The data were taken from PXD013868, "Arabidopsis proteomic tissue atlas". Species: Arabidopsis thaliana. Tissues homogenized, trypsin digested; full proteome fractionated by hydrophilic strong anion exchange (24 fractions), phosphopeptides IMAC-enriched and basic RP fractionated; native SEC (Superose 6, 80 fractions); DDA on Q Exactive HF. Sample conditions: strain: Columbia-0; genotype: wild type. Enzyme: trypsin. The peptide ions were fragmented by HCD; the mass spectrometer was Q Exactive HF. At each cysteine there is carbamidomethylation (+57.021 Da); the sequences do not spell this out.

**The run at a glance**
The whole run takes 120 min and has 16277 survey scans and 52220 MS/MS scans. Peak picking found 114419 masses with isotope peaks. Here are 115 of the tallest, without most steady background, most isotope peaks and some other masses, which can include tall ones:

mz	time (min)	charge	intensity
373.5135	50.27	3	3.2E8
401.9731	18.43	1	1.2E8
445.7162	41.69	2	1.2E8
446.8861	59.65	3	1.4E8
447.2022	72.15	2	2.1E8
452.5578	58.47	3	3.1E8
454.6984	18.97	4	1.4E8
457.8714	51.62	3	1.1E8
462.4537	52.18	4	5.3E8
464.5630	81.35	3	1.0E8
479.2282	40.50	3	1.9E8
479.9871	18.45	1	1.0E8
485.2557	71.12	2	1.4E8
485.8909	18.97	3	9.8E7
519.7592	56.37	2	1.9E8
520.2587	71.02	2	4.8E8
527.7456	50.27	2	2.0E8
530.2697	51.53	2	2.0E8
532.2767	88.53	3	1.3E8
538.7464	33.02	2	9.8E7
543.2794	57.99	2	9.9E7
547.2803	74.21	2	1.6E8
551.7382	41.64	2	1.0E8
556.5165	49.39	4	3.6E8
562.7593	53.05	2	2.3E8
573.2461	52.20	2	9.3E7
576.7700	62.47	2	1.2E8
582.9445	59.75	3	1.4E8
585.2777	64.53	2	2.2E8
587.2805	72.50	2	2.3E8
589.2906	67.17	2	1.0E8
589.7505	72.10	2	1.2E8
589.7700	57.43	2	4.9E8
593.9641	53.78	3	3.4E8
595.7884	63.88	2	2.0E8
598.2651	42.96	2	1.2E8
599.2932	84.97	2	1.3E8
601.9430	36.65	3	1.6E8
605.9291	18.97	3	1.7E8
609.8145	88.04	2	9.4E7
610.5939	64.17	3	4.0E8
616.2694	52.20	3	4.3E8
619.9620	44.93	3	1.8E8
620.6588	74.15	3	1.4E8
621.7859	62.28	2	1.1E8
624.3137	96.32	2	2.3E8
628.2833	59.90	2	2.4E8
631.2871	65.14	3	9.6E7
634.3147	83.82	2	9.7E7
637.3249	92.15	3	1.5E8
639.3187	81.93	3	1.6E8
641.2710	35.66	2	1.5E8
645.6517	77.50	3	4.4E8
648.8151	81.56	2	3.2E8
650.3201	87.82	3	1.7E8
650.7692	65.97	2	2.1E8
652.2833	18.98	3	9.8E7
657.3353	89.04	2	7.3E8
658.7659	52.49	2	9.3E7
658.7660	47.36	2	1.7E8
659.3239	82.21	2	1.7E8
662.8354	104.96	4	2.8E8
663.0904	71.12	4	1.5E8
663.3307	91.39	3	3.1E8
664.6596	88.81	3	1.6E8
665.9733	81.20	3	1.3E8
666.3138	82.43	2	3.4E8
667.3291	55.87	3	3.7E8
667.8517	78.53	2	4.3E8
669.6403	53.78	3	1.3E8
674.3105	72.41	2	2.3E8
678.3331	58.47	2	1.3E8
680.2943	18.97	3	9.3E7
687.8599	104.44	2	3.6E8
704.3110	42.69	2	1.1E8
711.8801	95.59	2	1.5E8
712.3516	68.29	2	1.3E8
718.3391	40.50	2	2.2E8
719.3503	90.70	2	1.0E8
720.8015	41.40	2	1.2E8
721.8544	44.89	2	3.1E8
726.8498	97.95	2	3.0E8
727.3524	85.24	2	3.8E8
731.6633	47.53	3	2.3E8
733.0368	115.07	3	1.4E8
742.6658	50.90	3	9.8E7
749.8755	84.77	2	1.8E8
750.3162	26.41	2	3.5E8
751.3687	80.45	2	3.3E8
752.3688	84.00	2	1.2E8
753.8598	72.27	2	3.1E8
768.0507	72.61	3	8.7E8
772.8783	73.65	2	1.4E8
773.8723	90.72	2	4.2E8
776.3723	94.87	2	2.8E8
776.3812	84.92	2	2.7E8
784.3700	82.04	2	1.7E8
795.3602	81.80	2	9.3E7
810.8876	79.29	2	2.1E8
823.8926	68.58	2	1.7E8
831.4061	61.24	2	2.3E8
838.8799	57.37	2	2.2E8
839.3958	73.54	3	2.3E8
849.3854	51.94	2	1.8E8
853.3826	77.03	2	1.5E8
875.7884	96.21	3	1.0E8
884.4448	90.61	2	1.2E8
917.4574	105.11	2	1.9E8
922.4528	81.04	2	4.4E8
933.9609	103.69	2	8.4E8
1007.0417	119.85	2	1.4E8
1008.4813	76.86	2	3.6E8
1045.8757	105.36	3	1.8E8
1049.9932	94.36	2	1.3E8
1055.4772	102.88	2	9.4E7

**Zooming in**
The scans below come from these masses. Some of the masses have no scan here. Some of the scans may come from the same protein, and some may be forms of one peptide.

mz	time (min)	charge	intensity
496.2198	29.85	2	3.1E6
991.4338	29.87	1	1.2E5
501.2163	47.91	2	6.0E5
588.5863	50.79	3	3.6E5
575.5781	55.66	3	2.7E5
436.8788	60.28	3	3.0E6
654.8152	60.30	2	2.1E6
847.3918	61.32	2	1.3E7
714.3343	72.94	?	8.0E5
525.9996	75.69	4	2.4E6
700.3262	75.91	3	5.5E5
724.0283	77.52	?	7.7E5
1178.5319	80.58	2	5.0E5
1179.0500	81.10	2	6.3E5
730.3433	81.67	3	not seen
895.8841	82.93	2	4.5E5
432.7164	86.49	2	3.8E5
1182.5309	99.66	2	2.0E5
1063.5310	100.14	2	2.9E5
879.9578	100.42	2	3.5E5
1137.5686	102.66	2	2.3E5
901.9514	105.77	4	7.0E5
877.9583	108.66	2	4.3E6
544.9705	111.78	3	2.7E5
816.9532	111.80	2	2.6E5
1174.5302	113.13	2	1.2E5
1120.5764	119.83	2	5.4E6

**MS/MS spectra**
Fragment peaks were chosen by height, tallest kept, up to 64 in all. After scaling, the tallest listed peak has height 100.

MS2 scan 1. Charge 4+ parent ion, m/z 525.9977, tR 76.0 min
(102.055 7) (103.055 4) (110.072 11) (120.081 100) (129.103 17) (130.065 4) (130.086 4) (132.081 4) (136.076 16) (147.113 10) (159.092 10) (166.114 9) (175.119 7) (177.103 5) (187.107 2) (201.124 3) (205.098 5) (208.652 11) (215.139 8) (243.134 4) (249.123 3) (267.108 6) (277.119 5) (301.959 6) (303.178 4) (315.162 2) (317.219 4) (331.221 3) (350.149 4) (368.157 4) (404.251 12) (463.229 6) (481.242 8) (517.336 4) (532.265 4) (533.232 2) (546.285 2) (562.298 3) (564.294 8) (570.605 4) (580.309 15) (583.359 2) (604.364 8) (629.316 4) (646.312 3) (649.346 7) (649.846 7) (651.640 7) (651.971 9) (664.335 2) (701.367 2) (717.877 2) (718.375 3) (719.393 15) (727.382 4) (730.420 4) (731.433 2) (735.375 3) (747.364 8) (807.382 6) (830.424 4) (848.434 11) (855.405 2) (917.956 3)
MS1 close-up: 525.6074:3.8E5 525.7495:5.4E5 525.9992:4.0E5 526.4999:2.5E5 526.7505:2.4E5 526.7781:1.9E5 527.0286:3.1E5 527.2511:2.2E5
Assignment: unassigned

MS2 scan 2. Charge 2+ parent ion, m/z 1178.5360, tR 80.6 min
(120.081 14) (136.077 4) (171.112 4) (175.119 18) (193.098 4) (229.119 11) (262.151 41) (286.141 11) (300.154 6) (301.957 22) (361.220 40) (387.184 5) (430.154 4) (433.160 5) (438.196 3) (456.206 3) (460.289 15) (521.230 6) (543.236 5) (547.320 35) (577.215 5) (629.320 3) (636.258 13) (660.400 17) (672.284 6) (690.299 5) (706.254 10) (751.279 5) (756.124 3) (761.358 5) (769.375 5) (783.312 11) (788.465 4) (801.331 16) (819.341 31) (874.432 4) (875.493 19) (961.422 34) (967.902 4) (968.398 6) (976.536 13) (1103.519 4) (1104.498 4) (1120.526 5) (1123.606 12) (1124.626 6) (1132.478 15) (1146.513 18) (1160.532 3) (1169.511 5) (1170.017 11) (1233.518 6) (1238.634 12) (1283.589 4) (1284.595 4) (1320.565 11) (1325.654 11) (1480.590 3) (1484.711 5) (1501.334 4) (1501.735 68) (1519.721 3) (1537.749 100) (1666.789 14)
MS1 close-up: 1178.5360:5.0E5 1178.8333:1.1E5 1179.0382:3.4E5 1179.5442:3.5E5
Assignment: LDASSSEEPDSDFTSQLSVVSR
Posterior probability: 90%
Source protein: Probable protein kinase At2g41970 (At2g41970, P93749)
Peak annotations: y1 at 175.119, y2 at 262.151, y3 at 361.220, y4 at 460.289, y5 at 547.320, y6 at 660.400, y7 at 788.465, y8 at 875.493, y9 at 976.536, y10 at 1123.606, y11 at 1238.634, y12 at 1325.654, y14 at 1537.749, y14++ at 769.375, y15 at 1666.789, b2 at 229.119, b3 at 300.154, b4 at 387.184, b7 at 690.299, b8 at 819.341, y14-H2O at 1519.721, b5-H2O at 456.206, b6-H2O at 543.236, b7-H2O at 672.284, b8-H2O at 801.331, p-NH3++ at 1170.017, internal SSEE at 433.160, immonium F at 120.081

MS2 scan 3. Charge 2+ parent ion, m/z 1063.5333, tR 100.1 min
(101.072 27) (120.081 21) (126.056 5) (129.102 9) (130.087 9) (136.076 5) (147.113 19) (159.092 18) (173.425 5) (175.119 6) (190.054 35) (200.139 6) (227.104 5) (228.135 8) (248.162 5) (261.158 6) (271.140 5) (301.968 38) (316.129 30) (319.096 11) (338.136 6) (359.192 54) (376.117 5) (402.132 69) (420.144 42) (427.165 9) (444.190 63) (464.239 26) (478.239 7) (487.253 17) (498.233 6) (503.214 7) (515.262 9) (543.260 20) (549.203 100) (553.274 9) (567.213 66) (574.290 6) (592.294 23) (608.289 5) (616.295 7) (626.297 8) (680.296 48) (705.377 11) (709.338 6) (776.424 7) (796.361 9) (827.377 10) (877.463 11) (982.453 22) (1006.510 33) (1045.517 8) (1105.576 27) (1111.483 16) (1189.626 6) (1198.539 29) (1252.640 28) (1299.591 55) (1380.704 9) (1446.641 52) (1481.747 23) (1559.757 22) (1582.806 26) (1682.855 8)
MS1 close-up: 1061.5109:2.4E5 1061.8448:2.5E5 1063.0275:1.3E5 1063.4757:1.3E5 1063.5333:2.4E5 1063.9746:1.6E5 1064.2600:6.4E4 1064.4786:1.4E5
Assignment: WEQVTTQFVETAIQSETK at M+1
Posterior probability: 99%
Source protein: DUF1216 domain-containing protein (At3g28810, A0A654FBM6)
Peak annotations: y1 at 147.113, y2 at 248.162, y4 at 464.239, y5 at 592.294, y6 at 705.377, y7 at 776.424, y8 at 877.463, y9 at 1006.510, y10 at 1105.576, y11 at 1252.640, y12 at 1380.704, y13 at 1481.747, y14 at 1582.806, b2 at 316.129, b3 at 444.190, b4 at 543.260, y1-H2O at 129.102, y1-NH3 at 130.087, y3-H2O at 359.192, y5-H2O at 574.290, b3-NH3 at 427.165, b5-H2O at 626.297, a4 at 515.262, immonium Q at 101.072, immonium F at 120.081, immonium W at 159.092

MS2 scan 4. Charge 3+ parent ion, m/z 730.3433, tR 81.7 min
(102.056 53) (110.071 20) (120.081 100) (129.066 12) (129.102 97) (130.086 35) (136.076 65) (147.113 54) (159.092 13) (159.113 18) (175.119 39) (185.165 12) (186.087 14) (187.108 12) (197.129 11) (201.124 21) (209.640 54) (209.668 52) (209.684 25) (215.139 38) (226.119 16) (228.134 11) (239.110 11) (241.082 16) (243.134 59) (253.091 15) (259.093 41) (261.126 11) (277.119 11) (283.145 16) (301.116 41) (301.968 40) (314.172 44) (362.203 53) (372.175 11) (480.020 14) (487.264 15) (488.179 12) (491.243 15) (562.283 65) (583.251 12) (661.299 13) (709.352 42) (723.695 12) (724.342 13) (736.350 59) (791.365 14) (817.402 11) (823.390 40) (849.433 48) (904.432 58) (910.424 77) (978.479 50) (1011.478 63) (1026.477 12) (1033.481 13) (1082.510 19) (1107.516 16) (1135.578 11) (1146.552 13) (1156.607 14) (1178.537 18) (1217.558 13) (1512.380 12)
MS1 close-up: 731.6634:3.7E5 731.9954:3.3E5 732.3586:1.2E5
Assignment: KYTVDEIEEATSNFAESQK
Posterior probability: 99%
Source protein: a variant or close relative of RING-type E3 ubiquitin transferase (AT9943_LOCUS5874, A0A7G2EA01)
Peak annotations: y1 at 147.113, y3 at 362.203, y4 at 491.243, y5 at 562.283, y6 at 709.352, y7 at 823.390, y8 at 910.424, y9 at 1011.478, y10 at 1082.510, b6 at 736.350, b7 at 849.433, b8 at 978.479, b9 at 1107.516, y1-H2O at 129.102, y1-NH3 at 130.086, p-H2O+++ at 724.342, internal TV at 201.124, internal EI-CO at 215.139, internal EE-H2O at 241.082, internal EI at 243.134, internal EE at 259.093, internal EIE at 372.175, immonium E at 102.056, immonium F at 120.081, immonium Y at 136.076

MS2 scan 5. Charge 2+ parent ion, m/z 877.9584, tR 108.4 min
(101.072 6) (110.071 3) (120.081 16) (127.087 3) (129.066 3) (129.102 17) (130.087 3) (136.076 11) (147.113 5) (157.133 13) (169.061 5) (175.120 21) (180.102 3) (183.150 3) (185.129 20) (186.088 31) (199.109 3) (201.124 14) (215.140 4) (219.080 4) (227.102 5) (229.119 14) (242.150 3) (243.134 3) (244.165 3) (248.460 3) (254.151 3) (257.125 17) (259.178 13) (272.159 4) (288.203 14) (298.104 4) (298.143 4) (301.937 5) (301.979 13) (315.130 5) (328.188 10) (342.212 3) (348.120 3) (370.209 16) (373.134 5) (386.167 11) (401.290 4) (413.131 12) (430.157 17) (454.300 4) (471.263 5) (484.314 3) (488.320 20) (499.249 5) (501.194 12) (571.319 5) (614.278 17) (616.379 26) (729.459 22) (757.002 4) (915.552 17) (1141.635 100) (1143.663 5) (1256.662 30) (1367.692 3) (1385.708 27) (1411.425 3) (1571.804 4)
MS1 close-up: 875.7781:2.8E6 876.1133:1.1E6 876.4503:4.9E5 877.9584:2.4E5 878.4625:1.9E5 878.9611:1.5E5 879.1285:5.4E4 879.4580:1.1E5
Assignment: IAGQEDPEWLQSLLR
Posterior probability: 99%
Source protein: S-(+)-linalool synthase, chloroplastic (TPS14, Q84UV0)
Peak annotations: y1 at 175.120, y2 at 288.203, y3 at 401.290, y4 at 488.320, y5 at 616.379, y6 at 729.459, y7 at 915.552, y9 at 1141.635, y9++ at 571.319, y10 at 1256.662, y11 at 1385.708, b2 at 185.129, b3 at 242.150, b4 at 370.209, b5 at 499.249, b6 at 614.278, y11-H2O at 1367.692, a2 at 157.133, a4 at 342.212, internal AG at 129.066, internal GQ at 186.088, internal PE-CO at 199.109, internal SL at 201.124, internal PE at 227.102, internal AGQ at 257.125, internal GQE at 315.130, internal QED at 373.134, internal AGQE at 386.167, internal GQED at 430.157, immonium Q at 101.072

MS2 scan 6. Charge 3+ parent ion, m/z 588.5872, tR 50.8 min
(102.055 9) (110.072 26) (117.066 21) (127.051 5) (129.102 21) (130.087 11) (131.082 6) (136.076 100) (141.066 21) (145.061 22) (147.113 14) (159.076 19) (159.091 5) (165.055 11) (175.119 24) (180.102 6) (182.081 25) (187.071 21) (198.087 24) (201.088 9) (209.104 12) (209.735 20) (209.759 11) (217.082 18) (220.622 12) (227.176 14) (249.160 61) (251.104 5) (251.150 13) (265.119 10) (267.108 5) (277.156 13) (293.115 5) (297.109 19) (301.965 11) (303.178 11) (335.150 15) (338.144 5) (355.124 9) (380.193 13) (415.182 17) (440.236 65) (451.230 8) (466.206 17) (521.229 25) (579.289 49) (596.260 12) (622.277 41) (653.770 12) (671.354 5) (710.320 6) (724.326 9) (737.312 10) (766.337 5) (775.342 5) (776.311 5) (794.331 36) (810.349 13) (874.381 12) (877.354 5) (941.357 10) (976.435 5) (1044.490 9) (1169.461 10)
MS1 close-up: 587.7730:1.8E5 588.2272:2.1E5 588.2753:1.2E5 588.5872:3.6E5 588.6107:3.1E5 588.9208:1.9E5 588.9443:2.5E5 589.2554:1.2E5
Assignment: GSAEIHEVM(ox)GDTWCR
Posterior probability: 99%
Source protein: Exocyst complex component EXO70C2 (EXO70C2, Q9FFX6)
Peak annotations: y1 at 175.119, y2 at 335.150, y3 at 521.229, y4 at 622.277, y5 at 737.312, y6 at 794.331, y7 at 941.357, y9 at 1169.461, y10++ at 653.770, y13++ at 810.349, b2 at 145.061, b7 at 724.326, y6-H2O at 776.311, y8-CH4SO at 976.435, b2-H2O at 127.051, b3-H2O at 198.087, a2 at 117.066, internal EIH at 380.193, internal AEIH at 451.230, immonium E at 102.055, immonium H at 110.072, immonium W at 159.091

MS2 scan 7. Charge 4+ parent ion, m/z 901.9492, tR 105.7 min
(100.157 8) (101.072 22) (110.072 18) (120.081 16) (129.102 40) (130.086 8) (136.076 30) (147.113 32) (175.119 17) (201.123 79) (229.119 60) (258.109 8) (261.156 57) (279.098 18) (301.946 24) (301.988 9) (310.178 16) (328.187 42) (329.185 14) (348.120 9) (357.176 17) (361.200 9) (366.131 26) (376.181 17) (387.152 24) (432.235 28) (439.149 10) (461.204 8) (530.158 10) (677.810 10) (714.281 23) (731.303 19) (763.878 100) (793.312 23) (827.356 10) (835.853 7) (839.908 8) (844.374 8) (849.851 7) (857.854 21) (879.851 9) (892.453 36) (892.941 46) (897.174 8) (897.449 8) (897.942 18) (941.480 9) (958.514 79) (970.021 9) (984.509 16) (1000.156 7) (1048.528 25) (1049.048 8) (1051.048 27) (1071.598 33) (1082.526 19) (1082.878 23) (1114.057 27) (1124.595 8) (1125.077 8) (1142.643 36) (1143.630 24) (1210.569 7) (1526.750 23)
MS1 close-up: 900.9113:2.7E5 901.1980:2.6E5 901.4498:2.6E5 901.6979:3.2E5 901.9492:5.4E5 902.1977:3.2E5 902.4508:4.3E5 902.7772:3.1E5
Assignment: DLQCETDKLNHFYTFILRPDASYSVLVDNK at M+3
Posterior probability: 60%
Source protein: Calreticulin-3 (CRT3, O04153), if the peptide is right
Peak annotations: y1 at 147.113, y2 at 261.156, y3 at 376.181, y18++ at 1051.048, y19++ at 1124.595, y27+++ at 1082.526, b2 at 229.119, b3 at 357.176, b11++ at 677.810, y1-H2O at 129.102, y1-NH3 at 130.086, a2 at 201.123, a3 at 329.185, internal LVD at 328.187, immonium Q at 101.072, immonium H at 110.072, immonium F at 120.081, immonium Y at 136.076

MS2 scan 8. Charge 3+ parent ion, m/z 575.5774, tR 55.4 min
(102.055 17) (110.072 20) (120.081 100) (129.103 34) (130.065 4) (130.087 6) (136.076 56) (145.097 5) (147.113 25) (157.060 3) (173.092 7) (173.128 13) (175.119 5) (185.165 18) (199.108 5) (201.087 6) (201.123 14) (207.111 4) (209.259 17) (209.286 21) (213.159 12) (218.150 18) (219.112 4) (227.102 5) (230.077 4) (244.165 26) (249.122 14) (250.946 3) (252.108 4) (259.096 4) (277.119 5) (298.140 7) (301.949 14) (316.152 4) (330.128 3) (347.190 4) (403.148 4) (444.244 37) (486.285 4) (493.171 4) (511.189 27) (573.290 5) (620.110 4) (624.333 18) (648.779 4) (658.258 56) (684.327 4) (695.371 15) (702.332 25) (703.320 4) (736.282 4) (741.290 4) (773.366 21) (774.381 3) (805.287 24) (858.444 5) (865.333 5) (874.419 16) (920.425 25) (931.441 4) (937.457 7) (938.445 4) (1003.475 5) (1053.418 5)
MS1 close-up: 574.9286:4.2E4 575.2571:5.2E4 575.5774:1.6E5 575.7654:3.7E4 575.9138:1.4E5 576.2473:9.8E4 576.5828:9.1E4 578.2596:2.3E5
Assignment: HNGSDFM(ox)FAEEPEAK
Posterior probability: 99%
Source protein: D-lactate dehydrogenase [cytochrome], mitochondrial (DLD, Q94AX4)
Peak annotations: y1 at 147.113, y2 at 218.150, y3 at 347.190, y4 at 444.244, y5 at 573.290, y6 at 702.332, y7 at 773.366, y8 at 920.425, b2 at 252.108, b5 at 511.189, b6 at 658.258, b7 at 805.287, b7++ at 403.148, y1-H2O at 129.103, y1-NH3 at 130.087, y2-NH3 at 201.123, y6-H2O at 684.327, y9-CH4SO at 1003.475, b5-H2O at 493.171, b7-CH4SO at 741.290, internal AE-CO at 173.092, internal EP-CO at 199.108, internal AE at 201.087, internal FA at 219.112, internal EP at 227.102, internal PEA at 298.140, internal AEE at 330.128, immonium E at 102.055, immonium H at 110.072, immonium F at 120.081

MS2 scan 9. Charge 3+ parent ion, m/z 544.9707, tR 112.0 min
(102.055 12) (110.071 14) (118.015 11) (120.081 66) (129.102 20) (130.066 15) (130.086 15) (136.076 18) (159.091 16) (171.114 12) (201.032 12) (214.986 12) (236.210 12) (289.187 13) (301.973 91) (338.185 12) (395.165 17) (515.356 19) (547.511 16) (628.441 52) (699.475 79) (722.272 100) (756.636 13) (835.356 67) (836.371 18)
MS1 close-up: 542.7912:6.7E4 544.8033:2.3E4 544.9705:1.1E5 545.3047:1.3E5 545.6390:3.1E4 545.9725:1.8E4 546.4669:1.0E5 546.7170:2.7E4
Assignment: HEQPDDLVALLLAAK
Posterior probability: 99%
Source protein: Protein NPG1 (NPG1, Q8GZN1)
Peak annotations: y3 at 289.187, y5 at 515.356, y6 at 628.441, y7 at 699.475, b3 at 395.165, b6 at 722.272, b7 at 835.356, y1-H2O at 129.102, y1-NH3 at 130.086, internal VA at 171.114, immonium E at 102.055, immonium H at 110.071

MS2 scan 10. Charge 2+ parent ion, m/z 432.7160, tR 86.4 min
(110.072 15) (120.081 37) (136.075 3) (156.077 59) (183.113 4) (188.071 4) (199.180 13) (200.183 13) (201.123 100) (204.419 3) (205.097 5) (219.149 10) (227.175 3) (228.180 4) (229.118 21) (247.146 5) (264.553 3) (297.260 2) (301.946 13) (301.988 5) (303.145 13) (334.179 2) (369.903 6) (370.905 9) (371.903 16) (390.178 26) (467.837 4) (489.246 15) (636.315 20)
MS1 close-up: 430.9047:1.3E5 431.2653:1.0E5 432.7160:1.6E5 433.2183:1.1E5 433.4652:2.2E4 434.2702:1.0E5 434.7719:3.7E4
Assignment: DLFVSFH
Posterior probability: 99%
Source protein: RING-type E3 ubiquitin transferase (AT9943_LOCUS5874, A0A7G2EA01)
Peak annotations: y1 at 156.077, y2 at 303.145, y3 at 390.178, y4 at 489.246, y5 at 636.315, b2 at 229.118, a2 at 201.123, internal FV-CO at 219.149, internal FV at 247.146, immonium H at 110.072, immonium F at 120.081

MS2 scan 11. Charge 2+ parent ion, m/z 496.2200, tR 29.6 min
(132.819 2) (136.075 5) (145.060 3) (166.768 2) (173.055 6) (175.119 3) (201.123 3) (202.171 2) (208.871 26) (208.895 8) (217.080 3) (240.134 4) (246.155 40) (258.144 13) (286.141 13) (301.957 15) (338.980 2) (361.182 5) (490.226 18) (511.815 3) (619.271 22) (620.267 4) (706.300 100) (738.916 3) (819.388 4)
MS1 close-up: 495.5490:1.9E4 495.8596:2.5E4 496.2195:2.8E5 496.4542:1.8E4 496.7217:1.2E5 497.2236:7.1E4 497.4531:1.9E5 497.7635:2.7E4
Assignment: DGLSEEDAR
Posterior probability: 99%
Source protein: Dephospho-CoA kinase (COAE, Q9ZQH0)
Peak annotations: y1 at 175.119, y2 at 246.155, y3 at 361.182, y4 at 490.226, y5 at 619.271, y6 at 706.300, y7 at 819.388, b2 at 173.055, b3 at 286.141, a2 at 145.060, a3 at 258.144, internal LS at 201.123, internal SE at 217.080

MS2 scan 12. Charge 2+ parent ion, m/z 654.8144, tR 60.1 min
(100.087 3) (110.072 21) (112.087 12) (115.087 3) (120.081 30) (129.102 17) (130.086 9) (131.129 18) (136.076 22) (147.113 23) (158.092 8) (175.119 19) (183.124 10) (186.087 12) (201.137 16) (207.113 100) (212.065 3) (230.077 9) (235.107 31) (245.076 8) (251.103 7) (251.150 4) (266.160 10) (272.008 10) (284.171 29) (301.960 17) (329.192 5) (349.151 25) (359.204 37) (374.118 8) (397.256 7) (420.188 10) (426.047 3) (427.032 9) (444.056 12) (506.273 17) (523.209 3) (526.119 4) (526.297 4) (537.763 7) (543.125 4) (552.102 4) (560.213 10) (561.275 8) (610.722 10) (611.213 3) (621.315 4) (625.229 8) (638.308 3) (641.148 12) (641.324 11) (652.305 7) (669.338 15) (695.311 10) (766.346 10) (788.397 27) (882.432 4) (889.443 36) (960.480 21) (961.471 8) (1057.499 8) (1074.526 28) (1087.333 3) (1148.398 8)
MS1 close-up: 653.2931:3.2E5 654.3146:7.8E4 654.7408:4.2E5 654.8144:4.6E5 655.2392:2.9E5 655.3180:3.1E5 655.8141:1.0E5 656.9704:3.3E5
Assignment: SFNATFDEIHK
Posterior probability: 99%
Source protein: Exocyst complex component EXO70C2 (EXO70C2, Q9FFX6)
Peak annotations: y1 at 147.113, y2 at 284.171, y3 at 397.256, y4 at 526.297, y5 at 641.324, y6 at 788.397, y7 at 889.443, y8 at 960.480, y9 at 1074.526, y9++ at 537.763, b2 at 235.107, b3 at 349.151, b4 at 420.188, y1-H2O at 129.102, y1-NH3 at 130.086, y2-H2O at 266.160, y9-NH3 at 1057.499, a2 at 207.113, internal NA-CO at 158.092, internal NA at 186.087, internal DE at 245.076, internal IH at 251.150, immonium H at 110.072, immonium F at 120.081

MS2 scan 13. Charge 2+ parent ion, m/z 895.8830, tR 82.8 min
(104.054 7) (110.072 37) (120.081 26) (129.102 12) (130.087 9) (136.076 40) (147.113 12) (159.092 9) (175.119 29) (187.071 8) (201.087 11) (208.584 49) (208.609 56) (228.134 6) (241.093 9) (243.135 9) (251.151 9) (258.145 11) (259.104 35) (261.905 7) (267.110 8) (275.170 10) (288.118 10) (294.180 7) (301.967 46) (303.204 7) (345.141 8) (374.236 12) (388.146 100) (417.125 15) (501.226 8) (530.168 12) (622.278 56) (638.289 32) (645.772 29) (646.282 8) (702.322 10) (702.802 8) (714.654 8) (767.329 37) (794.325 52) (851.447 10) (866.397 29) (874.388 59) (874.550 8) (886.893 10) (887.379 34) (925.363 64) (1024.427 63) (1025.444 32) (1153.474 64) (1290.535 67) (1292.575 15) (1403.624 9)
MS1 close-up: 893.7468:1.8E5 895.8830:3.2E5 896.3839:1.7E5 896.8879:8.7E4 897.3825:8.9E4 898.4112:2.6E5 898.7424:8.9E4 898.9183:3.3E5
Against scan 6, this peptide measures about 27.01 Da heavier. Shared peaks include scan 6's y1, y4 and y6.
Assignment: (carb)-GSAEIHEVMGDTWCR
Posterior probability: 85%
Source protein: Exocyst complex component EXO70C2 (EXO70C2, Q9FFX6)
Peak annotations: y1 at 175.119, y4 at 622.278, y6 at 794.325, y7 at 925.363, y8 at 1024.427, y9 at 1153.474, y10 at 1290.535, y10++ at 645.772, y11 at 1403.624, y11++ at 702.322, b3 at 259.104, b4 at 388.146, b5 at 501.226, b6 at 638.289, b7 at 767.329, b8 at 866.397, b3-H2O at 241.093, p-NH3++ at 887.379, internal AE at 201.087, internal EI at 243.135, internal IH at 251.151, internal HE at 267.110, internal SAE at 288.118, immonium M at 104.054, immonium H at 110.072, immonium W at 159.092

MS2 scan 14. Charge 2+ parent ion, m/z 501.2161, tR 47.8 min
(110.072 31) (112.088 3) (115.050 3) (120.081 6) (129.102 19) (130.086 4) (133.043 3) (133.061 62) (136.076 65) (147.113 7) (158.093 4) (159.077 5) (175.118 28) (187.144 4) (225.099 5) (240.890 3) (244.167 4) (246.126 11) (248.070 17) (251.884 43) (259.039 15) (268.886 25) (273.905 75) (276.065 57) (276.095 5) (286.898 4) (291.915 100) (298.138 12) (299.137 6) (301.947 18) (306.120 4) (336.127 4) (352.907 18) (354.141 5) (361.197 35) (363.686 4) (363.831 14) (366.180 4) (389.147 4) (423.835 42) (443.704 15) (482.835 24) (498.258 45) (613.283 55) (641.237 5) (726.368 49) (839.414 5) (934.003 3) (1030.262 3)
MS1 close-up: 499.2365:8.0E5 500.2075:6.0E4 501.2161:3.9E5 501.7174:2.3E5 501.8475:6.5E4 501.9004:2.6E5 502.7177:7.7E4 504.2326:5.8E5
Assignment: DCLDHWR
Posterior probability: 99%
Source protein: RING/FYVE/PHD zinc finger superfamily protein (At2g22120, F4IIL7)
Peak annotations: y1 at 175.118, y2 at 361.197, y3 at 498.258, y4 at 613.283, y5 at 726.368, y5++ at 363.686, y6++ at 443.704, b2 at 276.065, b3 at 389.147, b5 at 641.237, y1-NH3 at 158.093, y4-H2O++ at 298.138, a2 at 248.070, immonium H at 110.072, immonium R-NH3 at 112.088, immonium C(cam) at 133.043

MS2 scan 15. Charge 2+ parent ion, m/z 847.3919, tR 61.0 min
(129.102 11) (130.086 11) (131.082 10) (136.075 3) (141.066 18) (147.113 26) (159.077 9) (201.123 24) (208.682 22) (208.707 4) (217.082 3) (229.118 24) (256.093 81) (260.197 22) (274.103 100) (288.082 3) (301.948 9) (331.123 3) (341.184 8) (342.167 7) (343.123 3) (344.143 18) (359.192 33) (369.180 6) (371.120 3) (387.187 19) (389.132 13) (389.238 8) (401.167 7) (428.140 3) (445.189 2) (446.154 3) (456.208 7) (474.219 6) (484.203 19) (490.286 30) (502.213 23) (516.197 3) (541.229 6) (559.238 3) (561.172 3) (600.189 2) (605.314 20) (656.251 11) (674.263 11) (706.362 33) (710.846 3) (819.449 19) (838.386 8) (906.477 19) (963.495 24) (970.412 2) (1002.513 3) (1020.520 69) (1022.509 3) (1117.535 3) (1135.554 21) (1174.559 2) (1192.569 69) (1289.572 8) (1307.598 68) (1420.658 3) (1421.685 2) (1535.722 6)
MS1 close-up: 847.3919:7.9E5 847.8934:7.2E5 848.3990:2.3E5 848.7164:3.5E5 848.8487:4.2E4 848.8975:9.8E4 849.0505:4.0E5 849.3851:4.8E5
Assignment: GTDLDGDGGSLTDTEIK
Posterior probability: 99%
Source protein: Flavonoid 3'-monooxygenase (CYP75B1, Q9SD85)
Peak annotations: y1 at 147.113, y2 at 260.197, y3 at 389.238, y4 at 490.286, y5 at 605.314, y6 at 706.362, y7 at 819.449, y8 at 906.477, y9 at 963.495, y10 at 1020.520, y11 at 1135.554, y12 at 1192.569, y13 at 1307.598, y14++ at 710.846, b2 at 159.077, b3 at 274.103, b4 at 387.187, b5 at 502.213, b6 at 559.238, b7 at 674.263, y1-H2O at 129.102, y1-NH3 at 130.086, y10-H2O at 1002.513, y11-H2O at 1117.535, y12-H2O at 1174.559, b2-H2O at 141.066, b3-H2O at 256.093, b4-H2O at 369.180, b5-H2O at 484.203, b6-H2O at 541.229, b7-H2O at 656.251, b11-H2O at 970.412, a2 at 131.082, a4 at 359.192, a5 at 474.219, p-H2O++ at 838.386, internal SL at 201.123, internal TD at 217.082, internal DL at 229.118, internal DGD at 288.082, internal DLD at 344.143, internal DLDG at 401.167

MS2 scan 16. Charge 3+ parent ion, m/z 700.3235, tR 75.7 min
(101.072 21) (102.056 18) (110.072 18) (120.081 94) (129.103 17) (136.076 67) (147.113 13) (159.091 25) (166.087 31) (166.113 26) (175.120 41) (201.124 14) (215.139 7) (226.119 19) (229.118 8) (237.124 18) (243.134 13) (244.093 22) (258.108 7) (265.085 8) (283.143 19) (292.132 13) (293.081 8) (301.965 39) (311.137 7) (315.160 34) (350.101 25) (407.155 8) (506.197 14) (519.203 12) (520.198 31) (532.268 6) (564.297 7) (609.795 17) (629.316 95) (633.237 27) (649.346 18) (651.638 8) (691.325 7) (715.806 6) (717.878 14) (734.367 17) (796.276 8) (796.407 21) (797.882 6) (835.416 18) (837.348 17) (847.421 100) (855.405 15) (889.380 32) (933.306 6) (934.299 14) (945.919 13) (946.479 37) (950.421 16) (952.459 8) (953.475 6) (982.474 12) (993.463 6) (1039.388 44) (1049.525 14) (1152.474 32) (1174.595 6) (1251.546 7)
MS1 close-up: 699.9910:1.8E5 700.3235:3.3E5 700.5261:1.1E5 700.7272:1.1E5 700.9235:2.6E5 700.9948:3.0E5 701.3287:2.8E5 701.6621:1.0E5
Assignment: HM(ox)AYNYQDLVFAPYGHR at M+1
Posterior probability: 99%
Source protein: Flavonoid 3'-monooxygenase (CYP75B1, Q9SD85)
Peak annotations: y1 at 175.120, y4 at 532.268, y5 at 629.316, y5++ at 315.160, y7 at 847.421, y8 at 946.479, y10 at 1174.595, b4 at 519.203, b5 at 633.237, b8 at 1039.388, b8++ at 520.198, b9 at 1152.474, b10 at 1251.546, internal DL-CO at 201.124, internal DL at 229.118, internal QD at 244.093, internal YQD at 407.155, immonium Q at 101.072, immonium H at 110.072, immonium F at 120.081, immonium Y at 136.076

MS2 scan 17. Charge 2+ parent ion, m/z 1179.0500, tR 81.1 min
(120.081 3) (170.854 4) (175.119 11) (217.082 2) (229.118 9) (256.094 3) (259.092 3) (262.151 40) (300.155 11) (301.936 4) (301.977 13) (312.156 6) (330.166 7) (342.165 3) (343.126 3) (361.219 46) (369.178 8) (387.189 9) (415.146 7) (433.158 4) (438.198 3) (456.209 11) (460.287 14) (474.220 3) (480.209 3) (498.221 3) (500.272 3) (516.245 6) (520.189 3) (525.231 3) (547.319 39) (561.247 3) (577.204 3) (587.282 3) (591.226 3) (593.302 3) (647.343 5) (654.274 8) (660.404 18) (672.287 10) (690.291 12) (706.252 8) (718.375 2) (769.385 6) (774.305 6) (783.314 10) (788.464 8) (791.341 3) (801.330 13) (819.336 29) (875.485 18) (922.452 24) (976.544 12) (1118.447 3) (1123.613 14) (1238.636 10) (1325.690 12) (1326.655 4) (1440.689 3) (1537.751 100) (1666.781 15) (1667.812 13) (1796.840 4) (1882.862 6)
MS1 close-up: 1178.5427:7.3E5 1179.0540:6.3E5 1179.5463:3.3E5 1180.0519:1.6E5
Assignment: LDASSSEEPDSDFTSQLSVVSR at M+1
Posterior probability: 99%
Source protein: Probable protein kinase At2g41970 (At2g41970, P93749)
Peak annotations: y1 at 175.119, y2 at 262.151, y3 at 361.219, y4 at 460.287, y5 at 547.319, y6 at 660.404, y7 at 788.464, y8 at 875.485, y9 at 976.544, y10 at 1123.613, y11 at 1238.636, y13 at 1440.689, y14 at 1537.751, y14++ at 769.385, y15 at 1666.781, y17 at 1882.862, b2 at 229.118, b3 at 300.155, b4 at 387.189, b5 at 474.220, b6 at 561.247, b7 at 690.291, b8 at 819.336, b11 at 1118.447, b4-H2O at 369.178, b5-H2O at 456.209, b7-H2O at 672.287, b8-H2O at 801.330, a8 at 791.341, internal SE at 217.082, internal EE at 259.092, internal PDSD at 415.146, internal SSEE at 433.158, immonium F at 120.081

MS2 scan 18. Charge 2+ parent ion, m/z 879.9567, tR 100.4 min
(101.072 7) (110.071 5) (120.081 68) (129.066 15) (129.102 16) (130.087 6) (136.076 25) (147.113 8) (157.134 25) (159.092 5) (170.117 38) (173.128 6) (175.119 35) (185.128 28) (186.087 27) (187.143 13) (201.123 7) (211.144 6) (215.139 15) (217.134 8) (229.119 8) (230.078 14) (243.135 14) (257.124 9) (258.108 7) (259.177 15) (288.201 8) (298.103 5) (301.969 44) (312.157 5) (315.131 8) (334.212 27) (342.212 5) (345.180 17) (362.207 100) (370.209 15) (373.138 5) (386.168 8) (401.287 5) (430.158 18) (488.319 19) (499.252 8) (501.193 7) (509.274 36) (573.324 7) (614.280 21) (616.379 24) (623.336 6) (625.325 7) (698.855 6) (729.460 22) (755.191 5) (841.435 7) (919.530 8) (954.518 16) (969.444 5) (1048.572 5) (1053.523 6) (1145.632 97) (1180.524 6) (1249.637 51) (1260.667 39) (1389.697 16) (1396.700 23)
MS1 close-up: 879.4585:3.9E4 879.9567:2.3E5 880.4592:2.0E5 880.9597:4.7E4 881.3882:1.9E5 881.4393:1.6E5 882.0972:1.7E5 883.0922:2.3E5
Compared with scan 5, the neutral mass is about 4.00 Da heavier. Shared peaks include scan 5's b5, b6, y1, y2, y3, y4, y5 and y6. Shifted by that mass, divided by the ion's charge: that scan's y7 to 919.530, y9 to 1145.632, y9++ to 573.324, y10 to 1260.667, y11 to 1389.697.
Assignment: IAGQEDPEW(kyn)LQSLLR
Posterior probability: 90%
Source protein: S-(+)-linalool synthase, chloroplastic (TPS14, Q84UV0)
Peak annotations: y1 at 175.119, y2 at 288.201, y3 at 401.287, y4 at 488.319, y5 at 616.379, y6 at 729.460, y7 at 919.530, y8 at 1048.572, y9 at 1145.632, y9++ at 573.324, y10 at 1260.667, y11 at 1389.697, b2 at 185.128, b4 at 370.209, b5 at 499.252, b6 at 614.280, a2 at 157.134, a4 at 342.212, internal AGQ at 257.124, internal GQE at 315.131, internal QED at 373.138, internal AGQE at 386.168, internal GQED at 430.158, immonium Q at 101.072, immonium W at 159.092

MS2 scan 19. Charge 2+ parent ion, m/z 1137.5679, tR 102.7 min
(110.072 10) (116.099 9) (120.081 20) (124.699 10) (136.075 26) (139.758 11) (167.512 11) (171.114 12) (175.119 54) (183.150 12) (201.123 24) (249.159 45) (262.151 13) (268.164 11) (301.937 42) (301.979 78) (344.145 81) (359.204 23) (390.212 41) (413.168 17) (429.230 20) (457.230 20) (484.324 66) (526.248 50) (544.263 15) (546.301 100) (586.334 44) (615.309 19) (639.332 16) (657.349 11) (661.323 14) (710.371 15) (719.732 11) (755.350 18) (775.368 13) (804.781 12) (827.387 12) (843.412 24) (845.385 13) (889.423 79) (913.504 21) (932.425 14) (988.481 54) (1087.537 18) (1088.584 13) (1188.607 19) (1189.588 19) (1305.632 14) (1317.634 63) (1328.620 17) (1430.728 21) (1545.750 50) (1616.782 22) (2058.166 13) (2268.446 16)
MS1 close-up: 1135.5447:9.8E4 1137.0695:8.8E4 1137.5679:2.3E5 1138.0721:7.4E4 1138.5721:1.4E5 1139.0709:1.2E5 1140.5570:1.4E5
Assignment: LDDISIADIETVVNNN(deam)GVGASR at M+1
Posterior probability: 90%
Source protein: DNA replication licensing factor MCM3 (MCM3, Q9FL33)
Peak annotations: y1 at 175.119, y2 at 262.151, y4 at 390.212, y6 at 546.301, y7 at 661.323, y8 at 775.368, y9 at 889.423, y10 at 988.481, y11 at 1087.537, y12 at 1188.607, y13 at 1317.634, y14 at 1430.728, y15 at 1545.750, y16 at 1616.782, b3 at 344.145, b4 at 457.230, b5 at 544.263, b6 at 657.349, b8 at 843.412, b5-H2O at 526.248, b6-H2O at 639.332, b7-H2O at 710.371, a2 at 201.123

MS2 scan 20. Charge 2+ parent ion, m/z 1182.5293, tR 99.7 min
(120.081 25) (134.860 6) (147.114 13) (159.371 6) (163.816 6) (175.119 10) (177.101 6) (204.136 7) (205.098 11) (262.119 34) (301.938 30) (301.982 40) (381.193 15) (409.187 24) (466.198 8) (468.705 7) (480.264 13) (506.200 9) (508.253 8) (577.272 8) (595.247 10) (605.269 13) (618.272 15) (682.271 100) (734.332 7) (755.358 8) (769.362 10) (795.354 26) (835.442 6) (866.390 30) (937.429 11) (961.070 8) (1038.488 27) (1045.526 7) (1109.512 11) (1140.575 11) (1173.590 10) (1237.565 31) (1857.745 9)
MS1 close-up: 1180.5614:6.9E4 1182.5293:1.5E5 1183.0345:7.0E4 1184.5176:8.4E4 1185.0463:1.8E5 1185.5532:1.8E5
Assignment: GFGFVNFNDEGAATAAISEM(ox)DGK
Posterior probability: 99%
Source protein: Glycine-rich RNA-binding protein 2, mitochondrial (RBG2, Q9SVM8)
Peak annotations: y1 at 147.114, y2 at 204.136, y4 at 466.198, y5 at 595.247, y6 at 682.271, y7 at 795.354, y8 at 866.390, y9 at 937.429, y10 at 1038.488, y11 at 1109.512, y13 at 1237.565, b2 at 205.098, b3 at 262.119, b4 at 409.187, b5 at 508.253, b7 at 769.362, y6-CH4SO at 618.272, b6-NH3 at 605.269, a2 at 177.101, a4 at 381.193, a5 at 480.264, immonium F at 120.081

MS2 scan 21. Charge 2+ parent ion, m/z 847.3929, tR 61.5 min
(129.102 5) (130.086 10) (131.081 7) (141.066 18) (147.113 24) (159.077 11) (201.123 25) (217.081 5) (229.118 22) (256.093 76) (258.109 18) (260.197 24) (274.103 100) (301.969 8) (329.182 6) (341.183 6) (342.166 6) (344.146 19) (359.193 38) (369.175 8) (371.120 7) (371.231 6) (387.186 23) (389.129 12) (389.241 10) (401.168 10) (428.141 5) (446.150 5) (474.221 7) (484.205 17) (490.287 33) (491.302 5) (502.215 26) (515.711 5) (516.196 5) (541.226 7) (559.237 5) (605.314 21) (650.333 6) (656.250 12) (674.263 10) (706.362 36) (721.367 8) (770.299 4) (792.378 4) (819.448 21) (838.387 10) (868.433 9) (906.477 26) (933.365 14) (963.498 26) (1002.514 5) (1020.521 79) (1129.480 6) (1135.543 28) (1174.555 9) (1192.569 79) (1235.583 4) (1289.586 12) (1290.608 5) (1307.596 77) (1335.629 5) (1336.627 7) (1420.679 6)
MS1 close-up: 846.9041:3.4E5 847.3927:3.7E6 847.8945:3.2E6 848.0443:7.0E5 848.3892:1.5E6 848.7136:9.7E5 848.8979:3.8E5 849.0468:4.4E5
The same precursor as scan 15. Shared peaks include scan 15's y6, y7, y8, y9, y10, y11, y12 and y13.
Assignment: GTDLDGDGGSLTDTEIK
Posterior probability: 99%
Source protein: Flavonoid 3'-monooxygenase (CYP75B1, Q9SD85)
Peak annotations: y1 at 147.113, y2 at 260.197, y3 at 389.241, y4 at 490.287, y5 at 605.314, y6 at 706.362, y7 at 819.448, y8 at 906.477, y9 at 963.498, y10 at 1020.521, y11 at 1135.543, y12 at 1192.569, y13 at 1307.596, y14 at 1420.679, b2 at 159.077, b3 at 274.103, b4 at 387.186, b5 at 502.215, b6 at 559.237, b7 at 674.263, y1-H2O at 129.102, y1-NH3 at 130.086, y3-H2O at 371.231, y10-H2O at 1002.514, y12-H2O at 1174.555, y13-H2O at 1289.586, b2-H2O at 141.066, b3-H2O at 256.093, b4-H2O at 369.175, b5-H2O at 484.205, b6-H2O at 541.226, b7-H2O at 656.250, b9-H2O at 770.299, a2 at 131.081, a4 at 359.193, a5 at 474.221, p-H2O++ at 838.387, internal SL at 201.123, internal TD at 217.081, internal DL at 229.118, internal DLD at 344.146, internal DLDG at 401.168

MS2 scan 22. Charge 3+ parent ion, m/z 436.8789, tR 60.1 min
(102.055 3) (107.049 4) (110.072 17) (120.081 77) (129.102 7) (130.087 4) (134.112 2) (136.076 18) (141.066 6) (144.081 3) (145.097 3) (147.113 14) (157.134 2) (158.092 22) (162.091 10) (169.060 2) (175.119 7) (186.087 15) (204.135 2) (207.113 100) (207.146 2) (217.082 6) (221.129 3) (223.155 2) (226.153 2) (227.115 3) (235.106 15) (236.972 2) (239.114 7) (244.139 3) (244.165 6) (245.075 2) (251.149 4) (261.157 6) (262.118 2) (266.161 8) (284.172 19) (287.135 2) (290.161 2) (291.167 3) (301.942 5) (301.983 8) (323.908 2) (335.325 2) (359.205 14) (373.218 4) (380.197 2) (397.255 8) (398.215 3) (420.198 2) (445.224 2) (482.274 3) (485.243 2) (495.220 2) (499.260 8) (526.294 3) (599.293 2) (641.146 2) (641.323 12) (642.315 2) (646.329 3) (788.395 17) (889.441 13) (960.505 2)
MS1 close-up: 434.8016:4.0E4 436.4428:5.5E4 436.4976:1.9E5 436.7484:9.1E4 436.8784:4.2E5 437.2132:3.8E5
Same neutral mass as scan 12, in a different charge state and at about the same time. Recurring here: that scan's b2, y1, y2, y3, y4, y5, y6 and y7.
Assignment: SFNATFDEIHK
Posterior probability: 99%
Source protein: Exocyst complex component EXO70C2 (EXO70C2, Q9FFX6)
Peak annotations: y1 at 147.113, y2 at 284.172, y3 at 397.255, y4 at 526.294, y5 at 641.323, y6 at 788.395, y7 at 889.441, y7++ at 445.224, b2 at 235.106, y1-H2O at 129.102, y1-NH3 at 130.087, y2-H2O at 266.161, a2 at 207.113, internal NA-CO at 158.092, internal NA at 186.087, internal DE-CO at 217.082, internal IH-CO at 223.155, internal DE at 245.075, internal IH at 251.149, internal FN at 262.118, internal NAT at 287.135, internal DEIH at 495.220, immonium E at 102.055, immonium H at 110.072, immonium F at 120.081

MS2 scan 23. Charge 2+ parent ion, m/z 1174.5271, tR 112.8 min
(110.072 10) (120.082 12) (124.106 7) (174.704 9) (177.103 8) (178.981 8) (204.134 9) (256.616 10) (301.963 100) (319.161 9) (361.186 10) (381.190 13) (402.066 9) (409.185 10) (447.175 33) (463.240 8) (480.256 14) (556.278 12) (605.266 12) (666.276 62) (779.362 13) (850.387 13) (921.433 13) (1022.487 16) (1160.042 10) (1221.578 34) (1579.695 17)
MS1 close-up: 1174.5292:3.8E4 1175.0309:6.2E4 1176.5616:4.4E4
Relative to scan 20, the neutral mass is about 16.00 Da lighter. The peaks in common include scan 20's b4 and y2. Shifted by that mass: that scan's y6 to 666.276, y7 to 779.362, y9 to 921.433, y10 to 1022.487, y13 to 1221.578.
Assignment: GFGFVNFNDEGAATAAISEMDGK
Posterior probability: 90%
Source protein: Glycine-rich RNA-binding protein 2, mitochondrial (RBG2, Q9SVM8)
Peak annotations: y2 at 204.134, y3 at 319.161, y6 at 666.276, y7 at 779.362, y9 at 921.433, y10 at 1022.487, y13 at 1221.578, y16 at 1579.695, b4 at 409.185, b6-NH3 at 605.266, a2 at 177.103, a4 at 381.190, internal FVN at 361.186, immonium F at 120.082

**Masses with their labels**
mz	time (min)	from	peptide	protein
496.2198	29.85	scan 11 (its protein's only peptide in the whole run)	DGLSEEDAR	COAE (rests on one peptide)
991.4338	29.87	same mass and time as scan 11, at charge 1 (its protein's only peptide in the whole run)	DGLSEEDAR	COAE (rests on one peptide)
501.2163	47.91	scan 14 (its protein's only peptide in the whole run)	DCLDHWR	RING/FYVE/PHD zinc finger superfamily protein (F4IIL7) (rests on one peptide)
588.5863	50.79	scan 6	GSAEIHEVM(ox)GDTWCR	EXO70C2
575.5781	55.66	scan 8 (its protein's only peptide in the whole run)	HNGSDFM(ox)FAEEPEAK	DLD (rests on one peptide)
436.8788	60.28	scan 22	SFNATFDEIHK	EXO70C2
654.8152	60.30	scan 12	SFNATFDEIHK	EXO70C2
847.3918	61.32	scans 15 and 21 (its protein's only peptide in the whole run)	GTDLDGDGGSLTDTEIK	CYP75B1 (rests on one peptide)
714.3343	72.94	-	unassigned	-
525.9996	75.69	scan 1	unassigned	-
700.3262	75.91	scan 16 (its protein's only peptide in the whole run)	HM(ox)AYNYQDLVFAPYGHR at M+1	CYP75B1 (rests on one peptide)
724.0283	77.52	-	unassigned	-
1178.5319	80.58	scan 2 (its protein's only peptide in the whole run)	LDASSSEEPDSDFTSQLSVVSR	At2g41970 (rests on one peptide)
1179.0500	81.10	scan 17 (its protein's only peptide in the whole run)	LDASSSEEPDSDFTSQLSVVSR at M+1	At2g41970 (rests on one peptide)
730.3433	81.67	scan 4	KYTVDEIEEATSNFAESQK	a variant or close relative of RING-type E3 ubiquitin transferase (A0A7G2EA01)
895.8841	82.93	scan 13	(carb)-GSAEIHEVMGDTWCR	EXO70C2
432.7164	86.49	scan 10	DLFVSFH	RING-type E3 ubiquitin transferase (A0A7G2EA01)
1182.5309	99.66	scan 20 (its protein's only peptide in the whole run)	GFGFVNFNDEGAATAAISEM(ox)DGK	RBG2 (rests on one peptide)
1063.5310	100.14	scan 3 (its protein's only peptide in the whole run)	WEQVTTQFVETAIQSETK at M+1	DUF1216 domain-containing protein (A0A654FBM6) (rests on one peptide)
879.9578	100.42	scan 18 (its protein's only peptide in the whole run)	IAGQEDPEW(kyn)LQSLLR	TPS14 (rests on one peptide)
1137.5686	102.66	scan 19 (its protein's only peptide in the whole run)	LDDISIADIETVVNNN(deam)GVGASR at M+1	MCM3 (rests on one peptide)
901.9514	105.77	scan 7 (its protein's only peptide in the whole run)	DLQCETDKLNHFYTFILRPDASYSVLVDNK at M+3 (uncertain)	CRT3, if the peptide is right (rests on one peptide)
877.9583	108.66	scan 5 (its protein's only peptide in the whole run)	IAGQEDPEWLQSLLR	TPS14 (rests on one peptide)
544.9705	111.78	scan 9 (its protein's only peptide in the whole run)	HEQPDDLVALLLAAK	NPG1 (rests on one peptide)
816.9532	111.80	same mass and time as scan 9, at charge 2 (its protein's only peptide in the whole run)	HEQPDDLVALLLAAK	NPG1 (rests on one peptide)
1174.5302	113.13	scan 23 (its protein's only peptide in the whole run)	GFGFVNFNDEGAATAAISEMDGK	RBG2 (rests on one peptide)
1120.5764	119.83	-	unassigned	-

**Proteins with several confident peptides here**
- Scans 4 and 10: 2 peptides of RING-type E3 ubiquitin transferase (AT9943_LOCUS5874, A0A7G2EA01) or of its close relatives.
- Scans 6, 12, 13 and 22: 2 peptides of Exocyst complex component EXO70C2 (EXO70C2, Q9FFX6). These scans cover residues 544-558 and 605-615 of its 695 residues.
- Scans 15, 16 and 21: 2 peptides of Flavonoid 3'-monooxygenase (CYP75B1, Q9SD85). These scans cover residues 108-124 and 277-293 of its 513 residues.